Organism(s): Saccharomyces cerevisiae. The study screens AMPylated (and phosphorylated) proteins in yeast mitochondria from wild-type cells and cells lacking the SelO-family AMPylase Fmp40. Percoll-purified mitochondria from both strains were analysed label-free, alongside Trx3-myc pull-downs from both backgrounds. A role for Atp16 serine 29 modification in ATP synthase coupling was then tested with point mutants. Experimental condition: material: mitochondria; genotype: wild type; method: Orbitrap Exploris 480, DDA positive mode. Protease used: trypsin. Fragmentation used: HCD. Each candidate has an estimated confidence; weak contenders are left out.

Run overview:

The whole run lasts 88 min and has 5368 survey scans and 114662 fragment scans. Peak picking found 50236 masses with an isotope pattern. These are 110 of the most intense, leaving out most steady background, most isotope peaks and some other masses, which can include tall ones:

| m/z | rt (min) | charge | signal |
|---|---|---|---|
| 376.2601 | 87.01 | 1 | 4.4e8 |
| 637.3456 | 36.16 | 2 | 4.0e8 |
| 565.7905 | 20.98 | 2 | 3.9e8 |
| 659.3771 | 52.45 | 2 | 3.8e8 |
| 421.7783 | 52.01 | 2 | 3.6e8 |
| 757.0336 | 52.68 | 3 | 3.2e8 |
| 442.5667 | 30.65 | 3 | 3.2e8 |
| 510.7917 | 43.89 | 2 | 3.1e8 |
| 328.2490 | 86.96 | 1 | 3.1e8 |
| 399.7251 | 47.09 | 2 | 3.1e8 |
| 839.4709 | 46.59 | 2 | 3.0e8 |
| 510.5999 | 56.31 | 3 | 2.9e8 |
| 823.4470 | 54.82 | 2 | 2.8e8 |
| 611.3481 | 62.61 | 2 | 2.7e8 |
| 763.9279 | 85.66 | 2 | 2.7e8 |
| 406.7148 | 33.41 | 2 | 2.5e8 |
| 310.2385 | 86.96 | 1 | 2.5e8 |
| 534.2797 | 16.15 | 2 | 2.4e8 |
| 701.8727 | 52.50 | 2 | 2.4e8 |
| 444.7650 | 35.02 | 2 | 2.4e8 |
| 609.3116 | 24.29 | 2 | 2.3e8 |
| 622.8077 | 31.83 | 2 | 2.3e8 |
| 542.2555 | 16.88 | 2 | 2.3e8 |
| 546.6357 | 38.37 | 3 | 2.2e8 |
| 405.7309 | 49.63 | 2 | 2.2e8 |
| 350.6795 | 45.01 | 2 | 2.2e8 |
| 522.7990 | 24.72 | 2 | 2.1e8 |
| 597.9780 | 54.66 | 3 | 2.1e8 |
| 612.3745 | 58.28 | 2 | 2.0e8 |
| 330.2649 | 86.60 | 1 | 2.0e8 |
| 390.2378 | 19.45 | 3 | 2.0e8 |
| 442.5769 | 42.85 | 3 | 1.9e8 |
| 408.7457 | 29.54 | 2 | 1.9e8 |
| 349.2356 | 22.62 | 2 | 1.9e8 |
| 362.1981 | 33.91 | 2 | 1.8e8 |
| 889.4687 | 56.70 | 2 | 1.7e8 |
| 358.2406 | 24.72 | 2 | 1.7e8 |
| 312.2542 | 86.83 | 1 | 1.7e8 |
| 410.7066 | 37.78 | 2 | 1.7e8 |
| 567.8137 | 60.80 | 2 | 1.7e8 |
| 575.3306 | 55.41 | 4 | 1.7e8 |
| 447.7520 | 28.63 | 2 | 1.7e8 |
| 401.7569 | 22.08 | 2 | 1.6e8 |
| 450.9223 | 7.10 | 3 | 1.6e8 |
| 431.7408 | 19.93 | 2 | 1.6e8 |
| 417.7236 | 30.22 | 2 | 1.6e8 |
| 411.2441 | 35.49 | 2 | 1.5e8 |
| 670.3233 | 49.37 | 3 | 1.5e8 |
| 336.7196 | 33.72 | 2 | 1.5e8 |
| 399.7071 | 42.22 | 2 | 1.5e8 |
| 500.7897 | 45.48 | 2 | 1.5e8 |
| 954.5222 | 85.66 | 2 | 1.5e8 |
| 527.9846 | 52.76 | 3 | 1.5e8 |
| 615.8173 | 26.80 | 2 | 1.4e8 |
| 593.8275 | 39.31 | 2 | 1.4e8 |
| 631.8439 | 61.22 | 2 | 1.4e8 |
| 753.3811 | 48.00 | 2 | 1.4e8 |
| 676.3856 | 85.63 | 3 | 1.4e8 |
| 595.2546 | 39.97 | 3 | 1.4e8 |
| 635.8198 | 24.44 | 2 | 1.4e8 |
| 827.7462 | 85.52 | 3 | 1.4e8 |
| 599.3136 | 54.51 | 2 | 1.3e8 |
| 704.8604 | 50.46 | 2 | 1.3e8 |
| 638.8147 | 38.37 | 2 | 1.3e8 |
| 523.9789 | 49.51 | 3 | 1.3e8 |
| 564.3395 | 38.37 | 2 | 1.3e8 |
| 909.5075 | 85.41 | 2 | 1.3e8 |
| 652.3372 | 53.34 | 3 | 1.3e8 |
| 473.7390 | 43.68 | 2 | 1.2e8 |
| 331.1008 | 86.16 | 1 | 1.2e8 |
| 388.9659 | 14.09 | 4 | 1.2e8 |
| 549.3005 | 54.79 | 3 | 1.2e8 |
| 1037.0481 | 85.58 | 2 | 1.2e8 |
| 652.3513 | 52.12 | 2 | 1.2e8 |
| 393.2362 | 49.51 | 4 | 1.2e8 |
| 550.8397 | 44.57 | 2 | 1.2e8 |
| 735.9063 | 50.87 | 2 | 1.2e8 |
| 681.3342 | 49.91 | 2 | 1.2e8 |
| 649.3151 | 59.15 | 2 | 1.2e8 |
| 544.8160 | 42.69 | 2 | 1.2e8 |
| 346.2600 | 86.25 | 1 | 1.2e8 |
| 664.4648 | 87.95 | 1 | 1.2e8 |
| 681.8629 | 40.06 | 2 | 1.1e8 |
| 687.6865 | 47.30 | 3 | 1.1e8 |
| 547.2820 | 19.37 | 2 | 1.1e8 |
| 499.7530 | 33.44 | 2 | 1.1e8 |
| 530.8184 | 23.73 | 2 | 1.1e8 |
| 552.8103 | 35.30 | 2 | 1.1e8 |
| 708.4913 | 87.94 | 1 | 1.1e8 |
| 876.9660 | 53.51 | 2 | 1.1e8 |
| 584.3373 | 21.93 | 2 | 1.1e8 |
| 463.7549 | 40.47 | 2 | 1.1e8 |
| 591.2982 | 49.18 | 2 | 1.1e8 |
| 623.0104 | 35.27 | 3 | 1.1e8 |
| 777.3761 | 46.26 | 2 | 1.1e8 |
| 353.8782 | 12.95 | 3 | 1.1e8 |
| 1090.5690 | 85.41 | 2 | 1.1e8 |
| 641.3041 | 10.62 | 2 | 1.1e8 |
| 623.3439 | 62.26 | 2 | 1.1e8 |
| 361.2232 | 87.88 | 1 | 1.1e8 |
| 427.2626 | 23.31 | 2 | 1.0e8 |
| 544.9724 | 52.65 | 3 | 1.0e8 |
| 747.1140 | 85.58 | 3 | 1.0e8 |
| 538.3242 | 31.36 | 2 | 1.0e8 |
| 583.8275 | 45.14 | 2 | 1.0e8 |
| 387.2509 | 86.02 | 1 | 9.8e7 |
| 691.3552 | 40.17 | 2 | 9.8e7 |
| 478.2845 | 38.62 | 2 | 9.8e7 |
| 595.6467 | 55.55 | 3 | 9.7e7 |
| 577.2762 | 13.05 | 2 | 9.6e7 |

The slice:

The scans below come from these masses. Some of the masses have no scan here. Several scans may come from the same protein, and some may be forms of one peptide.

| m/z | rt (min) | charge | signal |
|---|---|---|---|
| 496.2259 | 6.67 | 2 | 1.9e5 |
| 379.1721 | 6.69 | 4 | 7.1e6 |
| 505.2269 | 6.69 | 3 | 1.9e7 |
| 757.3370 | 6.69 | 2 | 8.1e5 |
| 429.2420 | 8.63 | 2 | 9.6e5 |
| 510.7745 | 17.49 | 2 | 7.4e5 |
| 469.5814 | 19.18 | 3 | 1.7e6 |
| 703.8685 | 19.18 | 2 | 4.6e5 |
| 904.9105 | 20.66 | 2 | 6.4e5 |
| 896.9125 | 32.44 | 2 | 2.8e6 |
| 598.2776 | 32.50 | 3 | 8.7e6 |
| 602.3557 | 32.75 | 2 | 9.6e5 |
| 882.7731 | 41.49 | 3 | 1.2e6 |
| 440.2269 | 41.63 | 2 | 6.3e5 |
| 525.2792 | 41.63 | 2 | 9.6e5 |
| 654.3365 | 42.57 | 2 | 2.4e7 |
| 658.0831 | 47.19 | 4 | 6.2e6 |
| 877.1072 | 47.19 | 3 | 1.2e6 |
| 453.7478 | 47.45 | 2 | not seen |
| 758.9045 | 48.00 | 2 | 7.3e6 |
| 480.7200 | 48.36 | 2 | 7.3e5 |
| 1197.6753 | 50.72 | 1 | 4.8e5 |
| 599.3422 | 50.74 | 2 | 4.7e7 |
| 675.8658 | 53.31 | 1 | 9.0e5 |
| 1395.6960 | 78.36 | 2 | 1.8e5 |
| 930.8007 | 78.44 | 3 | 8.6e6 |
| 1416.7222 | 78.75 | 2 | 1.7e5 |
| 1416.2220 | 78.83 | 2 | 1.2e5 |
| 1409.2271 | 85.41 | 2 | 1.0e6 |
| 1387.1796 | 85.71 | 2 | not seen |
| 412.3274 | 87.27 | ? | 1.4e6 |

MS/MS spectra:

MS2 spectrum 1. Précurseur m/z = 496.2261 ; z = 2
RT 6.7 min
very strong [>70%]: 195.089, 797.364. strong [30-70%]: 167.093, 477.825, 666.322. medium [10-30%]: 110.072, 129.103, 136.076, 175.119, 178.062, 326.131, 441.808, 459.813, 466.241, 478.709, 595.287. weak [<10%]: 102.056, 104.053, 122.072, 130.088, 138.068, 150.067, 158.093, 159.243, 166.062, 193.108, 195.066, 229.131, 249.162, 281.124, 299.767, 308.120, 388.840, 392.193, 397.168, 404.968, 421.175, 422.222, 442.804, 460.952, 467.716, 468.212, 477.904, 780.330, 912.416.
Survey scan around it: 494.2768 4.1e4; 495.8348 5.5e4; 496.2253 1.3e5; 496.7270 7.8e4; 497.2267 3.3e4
Match: GHMAEGYAR (0.99)
From: Acetolactate synthase catalytic subunit, mitochondrial (ILV2, P07342)
Interpreted peaks:
imm(E): 102.06
imm(M): 104.05
imm(H): 110.07
imm(Y): 136.08
y1-NH3: 158.09
a2: 167.09
y1: 175.12
b2: 195.09
y2-NH3: 229.13
b3-H2O: 308.12
b3: 326.13
y3-NH3: 392.19
b4: 397.17
internal-AEGY: 421.18
y4: 466.24
y8 2+: 467.72
y5: 595.29
y6: 666.32
y7-NH3: 780.33
y7: 797.36

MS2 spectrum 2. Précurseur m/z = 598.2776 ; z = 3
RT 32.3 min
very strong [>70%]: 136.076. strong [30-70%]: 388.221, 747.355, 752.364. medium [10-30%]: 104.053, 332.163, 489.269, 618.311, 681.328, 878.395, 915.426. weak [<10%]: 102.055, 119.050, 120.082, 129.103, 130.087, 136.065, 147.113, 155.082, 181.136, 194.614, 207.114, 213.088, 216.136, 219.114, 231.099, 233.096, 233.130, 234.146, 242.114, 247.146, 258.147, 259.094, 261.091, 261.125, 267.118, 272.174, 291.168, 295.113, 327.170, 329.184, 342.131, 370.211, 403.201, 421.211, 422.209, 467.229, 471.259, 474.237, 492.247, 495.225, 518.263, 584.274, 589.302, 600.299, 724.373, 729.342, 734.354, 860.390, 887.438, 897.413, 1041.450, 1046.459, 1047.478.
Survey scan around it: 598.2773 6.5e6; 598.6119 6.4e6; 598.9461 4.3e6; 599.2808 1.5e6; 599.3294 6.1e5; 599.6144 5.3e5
Match: KEYPYAYMEETPGSK (0.99)
From: Acetolactate synthase catalytic subunit, mitochondrial (ILV2, P07342)
Interpreted peaks:
imm(E): 102.06
imm(M): 104.05
y1-H2O: 129.10
y1-NH3: 130.09
imm(Y): 136.08
y1: 147.11
internal-PG: 155.08
y4 2+: 194.61
internal-ET-H2O: 213.09
y2-H2O: 216.14
internal-ET: 231.10
internal-ME-CO: 233.10
internal-YP-CO: 233.13
y2: 234.15
internal-PGS: 242.11
b2: 258.15
internal-EE: 259.09
internal-ME: 261.09
internal-YP: 261.13
internal-YM-CO: 267.12
y3: 291.17
internal-YM: 295.11
b5-H2O 2+: 332.16
y4-H2O: 370.21
y4: 388.22
b3-H2O: 403.20
b3: 421.21
y5-H2O: 471.26
y5: 489.27
internal-YPYA: 495.23
b4: 518.26
y6-H2O: 600.30
y6: 618.31
b5: 681.33
a6: 724.37
y7-H2O: 729.34
b6-H2O: 734.35
y7: 747.36
b6: 752.36
y8-H2O: 860.39
y8: 878.40
a7: 887.44
b7-H2O: 897.41
b7: 915.43
y9: 1041.45
b8: 1046.46

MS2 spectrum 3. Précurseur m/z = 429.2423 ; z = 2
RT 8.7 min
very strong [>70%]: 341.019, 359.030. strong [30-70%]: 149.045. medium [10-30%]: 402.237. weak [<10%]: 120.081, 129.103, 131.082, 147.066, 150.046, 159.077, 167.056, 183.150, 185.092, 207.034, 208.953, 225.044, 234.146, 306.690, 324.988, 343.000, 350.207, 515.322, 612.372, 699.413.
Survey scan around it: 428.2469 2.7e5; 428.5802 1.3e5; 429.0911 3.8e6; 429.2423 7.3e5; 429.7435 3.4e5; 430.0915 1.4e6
Match: SASPLPASK (0.90)
From: Acetolactate synthase catalytic subunit, mitochondrial (ILV2, P07342)
Interpreted peaks:
y1-H2O: 129.10
a2: 131.08
b2: 159.08
y2: 234.15
y6 2+: 306.69
y7 2+: 350.21
y4: 402.24
y5: 515.32
y6: 612.37
y7: 699.41

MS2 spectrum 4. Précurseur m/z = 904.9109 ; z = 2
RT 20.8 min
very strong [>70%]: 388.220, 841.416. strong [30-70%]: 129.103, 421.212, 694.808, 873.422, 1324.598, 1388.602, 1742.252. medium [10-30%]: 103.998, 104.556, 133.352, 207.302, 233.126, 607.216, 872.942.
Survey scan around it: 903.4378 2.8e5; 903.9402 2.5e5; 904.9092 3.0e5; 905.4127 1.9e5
Match: KEYPYAYM[+15.9949]EETPGSK (0.60) or other (0.40)
From: Acetolactate synthase catalytic subunit, mitochondrial (ILV2, P07342), if the peptide is right
Interpreted peaks:
y1-H2O: 129.10
y4: 388.22
b3: 421.21
y12 2+: 694.81
y12-CH4SO: 1324.60
y12: 1388.60

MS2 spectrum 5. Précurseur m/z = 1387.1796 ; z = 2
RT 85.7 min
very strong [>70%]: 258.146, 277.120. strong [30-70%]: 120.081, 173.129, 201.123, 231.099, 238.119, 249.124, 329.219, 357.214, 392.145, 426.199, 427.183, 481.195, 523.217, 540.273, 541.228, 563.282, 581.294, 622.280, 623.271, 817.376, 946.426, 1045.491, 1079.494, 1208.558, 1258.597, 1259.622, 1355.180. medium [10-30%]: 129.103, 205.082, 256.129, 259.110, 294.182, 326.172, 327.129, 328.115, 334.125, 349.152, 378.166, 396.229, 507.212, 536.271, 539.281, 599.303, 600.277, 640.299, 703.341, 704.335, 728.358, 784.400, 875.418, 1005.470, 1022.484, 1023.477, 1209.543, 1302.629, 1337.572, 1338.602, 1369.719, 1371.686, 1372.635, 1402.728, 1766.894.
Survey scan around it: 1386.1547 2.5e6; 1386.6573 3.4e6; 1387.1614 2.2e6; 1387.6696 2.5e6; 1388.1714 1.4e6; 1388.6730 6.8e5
Match: [-17.0265]-QNVDTVFGYPGGAILPVYDAIHNSDK (0.90)
From: Acetolactate synthase catalytic subunit, mitochondrial (ILV2, P07342)
Interpreted peaks:
imm(F): 120.08
y1-H2O: 129.10
b5-H2O: 523.22
b5: 541.23
y5: 600.28
b6-H2O: 622.28
b6-NH3: 623.27
b6: 640.30
y7: 784.40
y11: 1258.60
y12: 1371.69
y17: 1766.89

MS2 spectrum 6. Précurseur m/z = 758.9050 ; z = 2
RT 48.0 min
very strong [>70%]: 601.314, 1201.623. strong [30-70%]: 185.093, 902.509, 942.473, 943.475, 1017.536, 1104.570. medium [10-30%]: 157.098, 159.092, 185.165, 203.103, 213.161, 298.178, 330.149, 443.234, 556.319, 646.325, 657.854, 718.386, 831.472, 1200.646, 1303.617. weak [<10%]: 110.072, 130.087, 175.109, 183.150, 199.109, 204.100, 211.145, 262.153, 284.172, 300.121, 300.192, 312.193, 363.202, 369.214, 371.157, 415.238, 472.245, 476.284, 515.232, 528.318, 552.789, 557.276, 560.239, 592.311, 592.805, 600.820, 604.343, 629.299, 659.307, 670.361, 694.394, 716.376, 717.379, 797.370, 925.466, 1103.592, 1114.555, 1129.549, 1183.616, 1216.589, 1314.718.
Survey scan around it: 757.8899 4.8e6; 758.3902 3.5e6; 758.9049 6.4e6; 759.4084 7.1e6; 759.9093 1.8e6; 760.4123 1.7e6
Match: TTLPSN[+0.9840]ALNQLTSR (0.99)
From: Acetolactate synthase catalytic subunit, mitochondrial (ILV2, P07342)
Interpreted peaks:
a2: 175.11
internal-LP-CO: 183.15
b2-H2O: 185.09
b2: 203.10
internal-LP: 211.15
y2: 262.15
b3-H2O: 298.18
internal-PSN[+0.9840]: 300.12
internal-TLP: 312.19
y3: 363.20
internal-PSN[+0.9840]A: 371.16
y4: 476.28
y10 2+: 552.79
y11-H2O 2+: 592.31
y11-NH3 2+: 592.81
y11 2+: 601.31
y5: 604.34
y12 2+: 657.85
y6: 718.39
y7: 831.47
y8: 902.51
y9: 1017.54
y10: 1104.57
y11-H2O: 1183.62
y11: 1201.62
y12: 1314.72

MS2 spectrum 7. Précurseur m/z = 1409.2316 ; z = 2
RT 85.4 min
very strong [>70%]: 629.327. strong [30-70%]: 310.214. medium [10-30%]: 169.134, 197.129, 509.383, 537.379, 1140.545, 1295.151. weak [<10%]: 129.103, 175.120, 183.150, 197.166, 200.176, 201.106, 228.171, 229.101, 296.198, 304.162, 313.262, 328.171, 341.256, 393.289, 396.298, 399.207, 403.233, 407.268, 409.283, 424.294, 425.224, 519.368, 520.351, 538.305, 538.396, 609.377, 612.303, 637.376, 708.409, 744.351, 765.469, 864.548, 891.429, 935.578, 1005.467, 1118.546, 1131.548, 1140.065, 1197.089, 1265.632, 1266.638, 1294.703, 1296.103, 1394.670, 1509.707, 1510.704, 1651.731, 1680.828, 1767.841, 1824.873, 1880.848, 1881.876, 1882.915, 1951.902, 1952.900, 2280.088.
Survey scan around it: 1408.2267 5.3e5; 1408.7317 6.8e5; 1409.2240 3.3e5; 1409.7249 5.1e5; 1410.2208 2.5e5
Match: KVPVLPMVAGGSGLDEFINFDPEVER at M+2 (0.99)
From: Acetolactate synthase catalytic subunit, mitochondrial (ILV2, P07342)
Interpreted peaks:
internal-VP-CO: 169.13
y1: 175.12
internal-VP: 197.13
a2: 200.18
internal-PM-CO: 201.11
b2: 228.17
internal-PM: 229.10
internal-VPV: 296.20
y2: 304.16
internal-PVL: 310.21
internal-PMV: 328.17
a4: 396.30
internal-PMVA: 399.21
y3: 403.23
b4-NH3: 407.27
internal-VPVL: 409.28
b4: 424.29
a5: 509.38
b5-H2O: 519.37
b5-NH3: 520.35
b5: 537.38
internal-PVLPM: 538.31
y5-NH3: 612.30
y5: 629.33
internal-PVLPMV: 637.38
y6: 744.35
b7: 765.47
b8: 864.55
y7: 891.43
b9: 935.58
y8: 1005.47
y9: 1118.55
y10: 1265.63
y10 isotope: 1266.64
y11: 1394.67
y12: 1509.71
y12 isotope: 1510.70
y17: 1880.85
y18: 1951.90
y18 isotope: 1952.90

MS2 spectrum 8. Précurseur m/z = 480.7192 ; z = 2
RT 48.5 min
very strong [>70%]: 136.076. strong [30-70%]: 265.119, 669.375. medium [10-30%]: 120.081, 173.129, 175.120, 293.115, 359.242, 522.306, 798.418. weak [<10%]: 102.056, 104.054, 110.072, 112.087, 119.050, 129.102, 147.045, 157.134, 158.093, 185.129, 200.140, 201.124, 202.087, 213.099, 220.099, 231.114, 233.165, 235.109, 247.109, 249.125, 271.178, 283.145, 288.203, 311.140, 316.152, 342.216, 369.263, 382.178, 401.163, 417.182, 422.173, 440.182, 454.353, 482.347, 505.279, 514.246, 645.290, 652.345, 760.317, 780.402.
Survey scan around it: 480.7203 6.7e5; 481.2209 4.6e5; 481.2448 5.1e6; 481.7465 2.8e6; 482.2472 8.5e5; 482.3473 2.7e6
Match: SLDMLGMHG (0.80) or other (0.20)
From: Acetolactate synthase catalytic subunit, mitochondrial (ILV2, P07342), if the peptide is right
Interpreted peaks:
imm(M): 104.05
imm(H): 110.07
a2: 173.13
b2: 201.12
y2: 213.10
b3: 316.15
y4: 401.16
y5: 514.25
y6: 645.29
y7: 760.32

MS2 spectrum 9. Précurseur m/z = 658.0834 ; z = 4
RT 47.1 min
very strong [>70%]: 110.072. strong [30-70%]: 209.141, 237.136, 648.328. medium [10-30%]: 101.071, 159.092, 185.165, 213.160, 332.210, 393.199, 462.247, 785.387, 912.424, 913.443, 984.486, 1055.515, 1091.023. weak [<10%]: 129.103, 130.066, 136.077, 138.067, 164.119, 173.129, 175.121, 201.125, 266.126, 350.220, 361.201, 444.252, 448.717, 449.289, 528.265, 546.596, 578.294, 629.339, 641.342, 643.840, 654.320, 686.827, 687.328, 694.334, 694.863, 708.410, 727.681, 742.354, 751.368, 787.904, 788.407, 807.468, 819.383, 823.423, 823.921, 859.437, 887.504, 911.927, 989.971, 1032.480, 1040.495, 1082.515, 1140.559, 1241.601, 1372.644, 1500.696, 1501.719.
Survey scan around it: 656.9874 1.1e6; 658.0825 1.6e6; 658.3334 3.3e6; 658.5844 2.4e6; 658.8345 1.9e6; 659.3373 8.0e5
Match: HVIVTTGVGQHQMWAAQHWTWR (0.99)
From: Acetolactate synthase catalytic subunit, mitochondrial (ILV2, P07342)
Interpreted peaks:
imm(Q): 101.07
imm(H): 110.07
imm(W): 159.09
internal-VT-CO: 173.13
y1: 175.12
internal-VI-CO: 185.17
internal-VT: 201.13
a2: 209.14
internal-VI: 213.16
b2: 237.14
internal-QH: 266.13
b3-H2O: 332.21
b3: 350.22
y2: 361.20
y5 2+: 393.20
y6-NH3 2+: 448.72
b4: 449.29
y3: 462.25
y8 2+: 528.27
y12 3+: 546.60
b12 2+: 629.34
y4: 648.33
y10 2+: 686.83
y10 2+ isotope: 687.33
b13 2+: 694.86
b7: 708.41
y18 3+: 727.68
y5: 785.39
b14 2+: 787.90
b14 2+ isotope: 788.41
b8: 807.47
y12 2+: 819.38
b15 2+: 823.42
b15 2+ isotope: 823.92
y14 2+: 911.93
y14 2+ isotope: 912.42
y6: 913.44
y7: 984.49
y16 2+: 989.97
y17 2+: 1040.50
y8: 1055.52
y18-NH3 2+: 1082.52
y18 2+: 1091.02
y19 2+: 1140.56
y9: 1241.60
y10: 1372.64
y11: 1500.70

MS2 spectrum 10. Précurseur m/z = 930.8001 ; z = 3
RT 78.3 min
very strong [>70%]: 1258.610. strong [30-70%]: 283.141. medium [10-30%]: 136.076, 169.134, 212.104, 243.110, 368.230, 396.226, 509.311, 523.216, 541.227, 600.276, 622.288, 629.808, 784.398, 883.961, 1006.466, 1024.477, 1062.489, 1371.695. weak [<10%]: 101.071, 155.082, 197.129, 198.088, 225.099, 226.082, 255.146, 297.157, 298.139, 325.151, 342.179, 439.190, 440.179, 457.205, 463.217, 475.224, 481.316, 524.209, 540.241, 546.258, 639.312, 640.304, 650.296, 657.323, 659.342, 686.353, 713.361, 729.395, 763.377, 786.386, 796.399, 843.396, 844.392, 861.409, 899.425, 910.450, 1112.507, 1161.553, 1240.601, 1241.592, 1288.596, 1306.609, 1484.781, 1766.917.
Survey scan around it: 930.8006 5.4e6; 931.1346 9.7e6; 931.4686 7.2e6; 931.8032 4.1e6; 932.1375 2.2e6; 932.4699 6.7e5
Compared with scan 5, the neutral mass is about 17.03 Da heavier. Recurring here: that scan's y5, y7, y11, y12 and y17. Shifted by that mass: that scan's b6 to 657.32.
Match: QNVDTVFGYPGGAILPVYDAIHNSDK (0.99)
From: Acetolactate synthase catalytic subunit, mitochondrial (ILV2, P07342)
Interpreted peaks:
a1: 101.07
imm(Y): 136.08
internal-PG: 155.08
internal-PV-CO: 169.13
internal-PV: 197.13
internal-PGG: 212.10
b2-H2O: 225.10
b2-NH3: 226.08
b2: 243.11
internal-PGGA: 283.14
b3-NH3: 325.15
b3: 342.18
internal-PGGAI: 396.23
b4-NH3: 440.18
b4: 457.21
y4: 463.22
internal-PVYD: 475.22
internal-PGGAIL: 509.31
b5-H2O: 540.24
b5-NH3: 541.23
internal-PVYDA: 546.26
y5: 600.28
y11 2+: 629.81
b6-H2O: 639.31
b6: 657.32
internal-PVYDAI: 659.34
y12 2+: 686.35
y6: 713.36
y7: 784.40
b7-H2O: 786.39
b8-H2O: 843.40
b8-NH3: 844.39
b8: 861.41
y17 2+: 883.96
y8: 899.43
b9-H2O: 1006.47
b9: 1024.48
y9: 1062.49
y10: 1161.55
y11-H2O: 1240.60
y11-NH3: 1241.59
y11: 1258.61
b13-H2O: 1288.60
b13: 1306.61
y12: 1371.70
y13: 1484.78
y17: 1766.92

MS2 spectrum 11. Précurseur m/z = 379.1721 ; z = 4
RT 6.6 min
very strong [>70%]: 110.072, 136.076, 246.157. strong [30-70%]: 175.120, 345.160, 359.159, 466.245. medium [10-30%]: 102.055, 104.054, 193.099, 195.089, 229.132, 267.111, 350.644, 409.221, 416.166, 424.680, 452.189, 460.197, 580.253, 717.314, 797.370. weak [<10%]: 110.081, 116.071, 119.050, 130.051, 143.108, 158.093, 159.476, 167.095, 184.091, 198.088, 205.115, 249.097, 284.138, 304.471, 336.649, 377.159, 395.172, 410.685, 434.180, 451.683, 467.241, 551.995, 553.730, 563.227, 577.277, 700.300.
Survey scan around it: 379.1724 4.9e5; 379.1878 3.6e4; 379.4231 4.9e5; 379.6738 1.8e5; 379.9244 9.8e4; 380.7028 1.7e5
Relative to scan 1, the neutral mass is about 522.22 Da heavier. The two peak together, so the shorter may have broken off the longer in the ion source. Shared peaks include scan 1's y1, y4 and y7. Moved by the same mass: that scan's b2 to 717.31 (b7 here).
Match: HEQGAGHMAEGYAR (0.99)
From: Acetolactate synthase catalytic subunit, mitochondrial (ILV2, P07342)
Interpreted peaks:
imm(E): 102.06
imm(M): 104.05
imm(H): 110.07
imm(Y): 136.08
y1-NH3: 158.09
internal-GH-CO: 167.10
y1: 175.12
internal-GH: 195.09
b3 2+: 198.09
y3 2+: 205.12
y2-NH3: 229.13
y2: 246.16
b2-H2O: 249.10
b2: 267.11
b7-NH3 2+: 350.64
b7 2+: 359.16
b3-H2O: 377.16
b3: 395.17
y3: 409.22
b8-NH3 2+: 416.17
b8 2+: 424.68
b4-H2O: 434.18
b9-NH3 2+: 451.68
b4: 452.19
b9 2+: 460.20
y4: 466.25
b6-NH3: 563.23
y5-H2O: 577.28
b6: 580.25
b7: 717.31
y7: 797.37

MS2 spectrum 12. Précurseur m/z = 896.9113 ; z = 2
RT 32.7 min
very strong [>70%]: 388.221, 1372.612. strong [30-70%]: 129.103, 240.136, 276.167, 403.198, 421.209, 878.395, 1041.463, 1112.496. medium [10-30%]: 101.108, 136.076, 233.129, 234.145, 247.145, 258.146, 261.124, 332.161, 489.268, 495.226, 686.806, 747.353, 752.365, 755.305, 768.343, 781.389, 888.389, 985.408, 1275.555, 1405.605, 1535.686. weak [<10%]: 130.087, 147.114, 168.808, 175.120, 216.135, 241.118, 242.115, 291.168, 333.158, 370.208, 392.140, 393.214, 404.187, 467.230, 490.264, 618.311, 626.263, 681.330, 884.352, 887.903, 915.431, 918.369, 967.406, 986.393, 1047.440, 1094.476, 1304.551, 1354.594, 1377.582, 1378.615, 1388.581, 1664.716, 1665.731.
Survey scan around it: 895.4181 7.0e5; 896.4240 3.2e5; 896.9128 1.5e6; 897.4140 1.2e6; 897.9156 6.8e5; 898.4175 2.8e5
Same neutral mass as scan 2, in a different charge state and at about the same time. Recurring here: scan 2's y2, y3, y4, y5, y6, y7, y8 and y9.
Match: KEYPYAYMEETPGSK (0.99)
From: Acetolactate synthase catalytic subunit, mitochondrial (ILV2, P07342)
Interpreted peaks:
a1: 101.11
y1-H2O: 129.10
y1-NH3: 130.09
imm(Y): 136.08
y1: 147.11
y2-H2O: 216.14
internal-YP-CO: 233.13
y2: 234.15
b2-H2O: 240.14
b2-NH3: 241.12
internal-PGS: 242.12
b2: 258.15
internal-YP: 261.12
y3: 291.17
internal-PYA: 332.16
y4-H2O: 370.21
y4: 388.22
a3: 393.21
b3-H2O: 403.20
b3-NH3: 404.19
b3: 421.21
y5: 489.27
internal-YPYA: 495.23
y6: 618.31
internal-PYAYM: 626.26
b5: 681.33
y12 2+: 686.81
y7: 747.35
b6: 752.37
internal-PYAYME: 755.31
y13 2+: 768.34
y8: 878.40
p-H2O 2+: 887.90
p-NH3 2+: 888.39
b7: 915.43
y9: 1041.46
y10-H2O: 1094.48
y10: 1112.50
y11: 1275.56
b10: 1304.55
y12-H2O: 1354.59
y12: 1372.61
b11-NH3: 1388.58
b11: 1405.61
y13: 1535.69
y14: 1664.72
y14 isotope: 1665.73

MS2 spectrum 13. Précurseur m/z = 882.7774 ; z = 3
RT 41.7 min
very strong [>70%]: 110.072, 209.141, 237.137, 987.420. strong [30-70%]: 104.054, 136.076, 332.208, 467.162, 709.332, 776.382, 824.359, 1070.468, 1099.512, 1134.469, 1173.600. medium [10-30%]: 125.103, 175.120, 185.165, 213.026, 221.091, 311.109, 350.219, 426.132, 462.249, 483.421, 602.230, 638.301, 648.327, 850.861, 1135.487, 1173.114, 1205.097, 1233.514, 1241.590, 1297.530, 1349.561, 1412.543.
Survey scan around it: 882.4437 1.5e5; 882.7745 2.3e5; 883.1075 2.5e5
Match: HVIVTTGVGQHQM[+15.9949]WAAQHWTWR at M+1 (0.80) or other (0.20)
From: Acetolactate synthase catalytic subunit, mitochondrial (ILV2, P07342), if the peptide is right
Interpreted peaks:
imm(M): 104.05
imm(H): 110.07
y1: 175.12
a2: 209.14
b2: 237.14
b3-H2O: 332.21
b3: 350.22
y3: 462.25
y4: 648.33
y20 2+: 1205.10
y9: 1241.59

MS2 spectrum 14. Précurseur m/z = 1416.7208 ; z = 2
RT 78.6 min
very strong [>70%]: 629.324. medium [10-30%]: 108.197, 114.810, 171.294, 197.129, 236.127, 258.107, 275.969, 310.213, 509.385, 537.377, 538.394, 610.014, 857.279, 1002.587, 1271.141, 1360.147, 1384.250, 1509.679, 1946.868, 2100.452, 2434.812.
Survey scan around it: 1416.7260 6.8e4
Match: KVPVLPM[+15.9949]VAGGSGLDEFINFDPEVER at M+1 (0.55) or other (0.45)
From: Acetolactate synthase catalytic subunit, mitochondrial (ILV2, P07342), if the peptide is right
Interpreted peaks:
internal-PVL: 310.21
b5: 537.38
y5: 629.32
y12: 1509.68

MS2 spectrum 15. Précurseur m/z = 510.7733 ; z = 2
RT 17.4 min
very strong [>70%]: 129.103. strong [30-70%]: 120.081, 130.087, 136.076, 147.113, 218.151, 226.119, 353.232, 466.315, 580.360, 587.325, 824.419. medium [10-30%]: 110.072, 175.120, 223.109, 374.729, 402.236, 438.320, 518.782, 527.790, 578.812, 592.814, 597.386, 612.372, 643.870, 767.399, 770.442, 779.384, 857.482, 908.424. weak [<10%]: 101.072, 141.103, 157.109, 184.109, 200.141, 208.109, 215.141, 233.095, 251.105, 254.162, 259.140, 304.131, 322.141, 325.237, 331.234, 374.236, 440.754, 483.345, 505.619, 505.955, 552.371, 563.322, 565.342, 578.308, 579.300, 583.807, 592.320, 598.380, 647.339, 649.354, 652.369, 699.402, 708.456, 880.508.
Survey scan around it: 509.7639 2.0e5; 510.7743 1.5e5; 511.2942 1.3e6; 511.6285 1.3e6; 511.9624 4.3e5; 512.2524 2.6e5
Compared with scan 3, the neutral mass is about 163.06 Da heavier. Recurring here: that scan's y4, y6 and y7. Moved by the same mass: scan 3's b2 to 322.14 (b3 here).
Match: YSASPLPASK (0.98)
From: Acetolactate synthase catalytic subunit, mitochondrial (ILV2, P07342)
Interpreted peaks:
y1-H2O: 129.10
y1-NH3: 130.09
imm(Y): 136.08
y1: 147.11
a2: 223.11
b2-H2O: 233.10
b2: 251.11
b3-H2O: 304.13
b3: 322.14
y4: 402.24
y6: 612.37
y7: 699.40
y8: 770.44
y9: 857.48

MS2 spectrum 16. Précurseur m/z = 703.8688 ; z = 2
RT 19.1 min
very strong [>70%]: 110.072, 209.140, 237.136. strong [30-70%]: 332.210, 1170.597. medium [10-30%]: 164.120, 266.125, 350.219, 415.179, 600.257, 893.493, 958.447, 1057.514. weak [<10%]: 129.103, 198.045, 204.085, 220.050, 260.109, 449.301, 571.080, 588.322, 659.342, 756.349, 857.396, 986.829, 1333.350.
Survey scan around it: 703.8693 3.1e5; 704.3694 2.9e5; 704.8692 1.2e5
Match: HVIVTTGVGQHQM (0.99)
From: Acetolactate synthase catalytic subunit, mitochondrial (ILV2, P07342)
Interpreted peaks:
imm(H): 110.07
a2: 209.14
b2: 237.14
y2-H2O: 260.11
internal-QH: 266.13
b3-H2O: 332.21
b3: 350.22
y3: 415.18
y5: 600.26
y7: 756.35
y8: 857.40
y9: 958.45
y10: 1057.51
y11: 1170.60

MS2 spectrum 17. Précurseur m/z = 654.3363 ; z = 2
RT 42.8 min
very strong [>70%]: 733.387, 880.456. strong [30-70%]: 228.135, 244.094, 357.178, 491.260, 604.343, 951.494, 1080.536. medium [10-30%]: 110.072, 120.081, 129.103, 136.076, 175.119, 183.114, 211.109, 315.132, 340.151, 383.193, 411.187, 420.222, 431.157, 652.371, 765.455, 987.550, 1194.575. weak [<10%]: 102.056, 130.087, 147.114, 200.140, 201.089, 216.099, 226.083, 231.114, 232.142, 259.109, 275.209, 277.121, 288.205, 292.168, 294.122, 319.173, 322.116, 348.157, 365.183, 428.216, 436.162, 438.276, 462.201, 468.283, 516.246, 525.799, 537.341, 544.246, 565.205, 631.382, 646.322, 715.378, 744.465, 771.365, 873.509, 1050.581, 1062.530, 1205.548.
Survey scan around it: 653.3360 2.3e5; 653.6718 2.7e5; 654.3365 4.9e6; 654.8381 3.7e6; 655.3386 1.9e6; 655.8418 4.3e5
Match: INEAFEIATSGR (0.99)
From: Acetolactate synthase catalytic subunit, mitochondrial (ILV2, P07342)
Interpreted peaks:
imm(E): 102.06
imm(F): 120.08
y1: 175.12
a2: 200.14
internal-EA: 201.09
b2-NH3: 211.11
internal-NE-CO: 216.10
internal-NE-H2O: 226.08
b2: 228.14
y2: 232.14
internal-NE: 244.09
internal-FE-H2O: 259.11
internal-FE: 277.12
internal-NEA: 315.13
y3: 319.17
b3-NH3: 340.15
internal-EAF: 348.16
b3: 357.18
b4-NH3: 411.19
y4: 420.22
b4: 428.22
internal-NEAF: 462.20
y5: 491.26
y6: 604.34
y7-H2O: 715.38
y7: 733.39
y8: 880.46
y9: 951.49
y10-H2O: 1062.53
y10: 1080.54
y11: 1194.58

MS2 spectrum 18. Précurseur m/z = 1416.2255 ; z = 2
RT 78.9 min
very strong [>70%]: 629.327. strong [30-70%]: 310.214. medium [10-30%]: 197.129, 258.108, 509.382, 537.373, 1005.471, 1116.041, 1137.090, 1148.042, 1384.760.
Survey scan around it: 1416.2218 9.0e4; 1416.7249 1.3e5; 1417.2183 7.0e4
Match: KVPVLPM[+15.9949]VAGGSGLDEFINFDPEVER (0.60) or other (0.40)
From: Acetolactate synthase catalytic subunit, mitochondrial (ILV2, P07342), if the peptide is right
Interpreted peaks:
internal-VP: 197.13
internal-PVL: 310.21
a5: 509.38
b5: 537.37
y5: 629.33
y8: 1005.47
y21-CH4SO 2+: 1116.04
y21 2+: 1148.04

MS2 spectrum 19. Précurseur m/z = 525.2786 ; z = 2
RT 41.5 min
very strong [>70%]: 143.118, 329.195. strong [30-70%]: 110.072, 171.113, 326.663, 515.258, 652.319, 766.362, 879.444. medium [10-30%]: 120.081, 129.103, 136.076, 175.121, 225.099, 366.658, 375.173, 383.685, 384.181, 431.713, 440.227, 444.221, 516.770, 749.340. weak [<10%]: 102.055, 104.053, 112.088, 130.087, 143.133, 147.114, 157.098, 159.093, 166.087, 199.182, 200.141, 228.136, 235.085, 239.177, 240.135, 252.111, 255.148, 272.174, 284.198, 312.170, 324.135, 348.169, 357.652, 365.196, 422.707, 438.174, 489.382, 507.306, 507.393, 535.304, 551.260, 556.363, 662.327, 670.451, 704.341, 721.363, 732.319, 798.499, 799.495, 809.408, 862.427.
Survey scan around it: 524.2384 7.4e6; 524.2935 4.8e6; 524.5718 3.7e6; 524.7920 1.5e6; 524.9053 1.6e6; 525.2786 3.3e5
Match: GILNHADGPR (0.99)
From: Acetolactate synthase catalytic subunit, mitochondrial (ILV2, P07342)
Interpreted peaks:
imm(H): 110.07
imm(R-NH3): 112.09
a2: 143.12
b2: 171.11
y1: 175.12
internal-LN-CO: 200.14
internal-LN: 228.14
internal-NH: 252.11
y2-NH3: 255.15
y2: 272.17
b3: 284.20
y3-NH3: 312.17
y6 2+: 326.66
y3: 329.20
internal-LNH: 365.20
y7-NH3 2+: 375.17
y7 2+: 383.69
y8-NH3 2+: 431.71
internal-NHAD: 438.17
y8 2+: 440.23
y4: 444.22
a5: 507.31
y5: 515.26
p-NH3 2+: 516.77
b5: 535.30
y6: 652.32
b7-NH3: 704.34
b7: 721.36
y7-NH3: 749.34
y7: 766.36
y8-NH3: 862.43
y8: 879.44

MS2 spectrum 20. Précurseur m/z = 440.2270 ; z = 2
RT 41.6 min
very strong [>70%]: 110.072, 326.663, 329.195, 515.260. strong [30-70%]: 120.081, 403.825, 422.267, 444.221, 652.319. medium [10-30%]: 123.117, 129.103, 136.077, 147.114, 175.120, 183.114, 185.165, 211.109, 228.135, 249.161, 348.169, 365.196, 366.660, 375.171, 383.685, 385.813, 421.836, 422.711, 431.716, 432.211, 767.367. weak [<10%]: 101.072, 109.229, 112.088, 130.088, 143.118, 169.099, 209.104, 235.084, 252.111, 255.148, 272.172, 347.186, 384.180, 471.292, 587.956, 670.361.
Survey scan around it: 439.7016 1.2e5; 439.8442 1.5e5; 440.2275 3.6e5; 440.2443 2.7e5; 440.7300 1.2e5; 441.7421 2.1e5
Against scan 19, the neutral mass is about 170.10 Da lighter. The two peak together, so the shorter may have broken off the longer in the ion source. Recurring here: scan 19's y1, y2, y3, y4, y5, y6, y6 2+ and y7 2+. Shifted by that mass: scan 19's b5 to 365.20 (b3 here).
Match: LNHADGPR (0.99)
From: Acetolactate synthase catalytic subunit, mitochondrial (ILV2, P07342)
Interpreted peaks:
imm(H): 110.07
imm(R-NH3): 112.09
y1: 175.12
internal-HA: 209.10
b2-NH3: 211.11
b2: 228.14
internal-NH: 252.11
y2-NH3: 255.15
y2: 272.17
y6 2+: 326.66
y3: 329.20
b3-H2O: 347.19
b3-NH3: 348.17
b3: 365.20
y7-NH3 2+: 375.17
y7 2+: 383.69
p-NH3 2+: 431.72
y4: 444.22
y5: 515.26
y6: 652.32

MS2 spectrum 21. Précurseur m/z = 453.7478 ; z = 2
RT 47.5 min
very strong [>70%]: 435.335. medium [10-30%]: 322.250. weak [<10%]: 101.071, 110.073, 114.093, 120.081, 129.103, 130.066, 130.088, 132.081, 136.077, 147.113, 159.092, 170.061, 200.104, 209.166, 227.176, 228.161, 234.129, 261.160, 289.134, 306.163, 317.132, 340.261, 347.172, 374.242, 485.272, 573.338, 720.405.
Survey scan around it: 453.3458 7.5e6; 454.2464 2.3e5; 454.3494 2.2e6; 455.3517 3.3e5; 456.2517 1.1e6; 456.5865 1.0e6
Match: WFAQINK (0.95)
From: Acetolactate synthase catalytic subunit, mitochondrial (ILV2, P07342)
Interpreted peaks:
imm(Q): 101.07
imm(F): 120.08
y1-H2O: 129.10
y1-NH3: 130.09
y1: 147.11
imm(W): 159.09
y2: 261.16
a2: 306.16
y3: 374.24
y4-NH3: 485.27
y5: 573.34
y6: 720.41

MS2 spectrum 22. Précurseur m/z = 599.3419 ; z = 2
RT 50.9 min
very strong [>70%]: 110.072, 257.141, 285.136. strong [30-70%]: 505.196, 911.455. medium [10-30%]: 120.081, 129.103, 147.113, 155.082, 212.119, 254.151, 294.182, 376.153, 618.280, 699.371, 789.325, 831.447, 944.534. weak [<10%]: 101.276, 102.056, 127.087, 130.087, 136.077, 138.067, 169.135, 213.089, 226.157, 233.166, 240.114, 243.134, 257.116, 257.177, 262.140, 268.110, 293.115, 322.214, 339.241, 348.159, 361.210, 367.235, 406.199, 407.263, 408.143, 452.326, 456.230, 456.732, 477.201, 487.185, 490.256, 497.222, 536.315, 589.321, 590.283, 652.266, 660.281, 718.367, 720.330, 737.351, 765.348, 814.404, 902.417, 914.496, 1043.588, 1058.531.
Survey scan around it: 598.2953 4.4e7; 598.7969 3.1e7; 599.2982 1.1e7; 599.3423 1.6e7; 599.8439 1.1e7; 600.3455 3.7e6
Match: GPVLLEVEVDK (0.99)
From: Acetolactate synthase catalytic subunit, mitochondrial (ILV2, P07342)
Interpreted peaks:
imm(E): 102.06
a2: 127.09
y1-H2O: 129.10
y1-NH3: 130.09
y1: 147.11
b2: 155.08
a3: 226.16
b3: 254.15
y2: 262.14
a4: 339.24
y3: 361.21
b4: 367.24
y4: 490.26
y5: 589.32
y6: 718.37
y7: 831.45
y8: 944.53

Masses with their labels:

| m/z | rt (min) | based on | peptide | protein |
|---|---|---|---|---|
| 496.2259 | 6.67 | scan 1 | GHMAEGYAR | ILV2 |
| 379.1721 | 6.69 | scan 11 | HEQGAGHMAEGYAR | ILV2 |
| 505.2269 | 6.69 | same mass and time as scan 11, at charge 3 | HEQGAGHMAEGYAR | ILV2 |
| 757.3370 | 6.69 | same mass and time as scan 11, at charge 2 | HEQGAGHMAEGYAR | ILV2 |
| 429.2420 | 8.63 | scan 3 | SASPLPASK | ILV2 |
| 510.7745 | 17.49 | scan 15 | YSASPLPASK | ILV2 |
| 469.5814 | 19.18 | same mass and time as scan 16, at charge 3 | HVIVTTGVGQHQM | ILV2 |
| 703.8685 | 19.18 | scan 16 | HVIVTTGVGQHQM | ILV2 |
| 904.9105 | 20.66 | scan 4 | KEYPYAYM[+15.9949]EETPGSK (uncertain) | ILV2, if the peptide is right |
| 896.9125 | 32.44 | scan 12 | KEYPYAYMEETPGSK | ILV2 |
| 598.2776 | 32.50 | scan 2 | KEYPYAYMEETPGSK | ILV2 |
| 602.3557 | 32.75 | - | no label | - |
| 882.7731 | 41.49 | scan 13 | HVIVTTGVGQHQM[+15.9949]WAAQHWTWR at M+1 (uncertain) | ILV2, if the peptide is right |
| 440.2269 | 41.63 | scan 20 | LNHADGPR | ILV2 |
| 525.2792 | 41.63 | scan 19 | GILNHADGPR | ILV2 |
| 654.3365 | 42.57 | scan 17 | INEAFEIATSGR | ILV2 |
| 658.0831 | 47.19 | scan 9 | HVIVTTGVGQHQMWAAQHWTWR | ILV2 |
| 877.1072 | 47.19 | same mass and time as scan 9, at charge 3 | HVIVTTGVGQHQMWAAQHWTWR | ILV2 |
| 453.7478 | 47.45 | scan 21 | WFAQINK | ILV2 |
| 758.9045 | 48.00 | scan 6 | TTLPSN[+0.9840]ALNQLTSR | ILV2 |
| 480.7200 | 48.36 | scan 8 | SLDMLGMHG (uncertain) | ILV2, if the peptide is right |
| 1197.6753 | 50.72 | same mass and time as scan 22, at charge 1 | GPVLLEVEVDK | ILV2 |
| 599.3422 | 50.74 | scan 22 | GPVLLEVEVDK | ILV2 |
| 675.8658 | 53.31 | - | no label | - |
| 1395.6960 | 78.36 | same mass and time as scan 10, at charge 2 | QNVDTVFGYPGGAILPVYDAIHNSDK | ILV2 |
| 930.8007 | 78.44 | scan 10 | QNVDTVFGYPGGAILPVYDAIHNSDK | ILV2 |
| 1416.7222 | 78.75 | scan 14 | KVPVLPM[+15.9949]VAGGSGLDEFINFDPEVER at M+1 (uncertain) | ILV2, if the peptide is right |
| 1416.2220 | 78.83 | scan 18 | KVPVLPM[+15.9949]VAGGSGLDEFINFDPEVER (uncertain) | ILV2, if the peptide is right |
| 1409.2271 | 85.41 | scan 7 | KVPVLPMVAGGSGLDEFINFDPEVER at M+2 | ILV2 |
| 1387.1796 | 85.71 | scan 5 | [-17.0265]-QNVDTVFGYPGGAILPVYDAIHNSDK | ILV2 |
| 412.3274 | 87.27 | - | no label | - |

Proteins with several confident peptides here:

- Scans 1, 2, 3, 5, 6, 7, 9, 10, 11, 12, 15, 16, 17, 19, 20, 21 and 22: 15 peptides of Acetolactate synthase catalytic subunit, mitochondrial (ILV2, P07342). These scans cover residues 44-53, 105-130, 138-151, 230-241, 266-279, 309-318, 447-453, 456-470, 490-511 and 637-673 of its 687 residues. Scans 4, 8, 13, 14 and 18 may belong here too.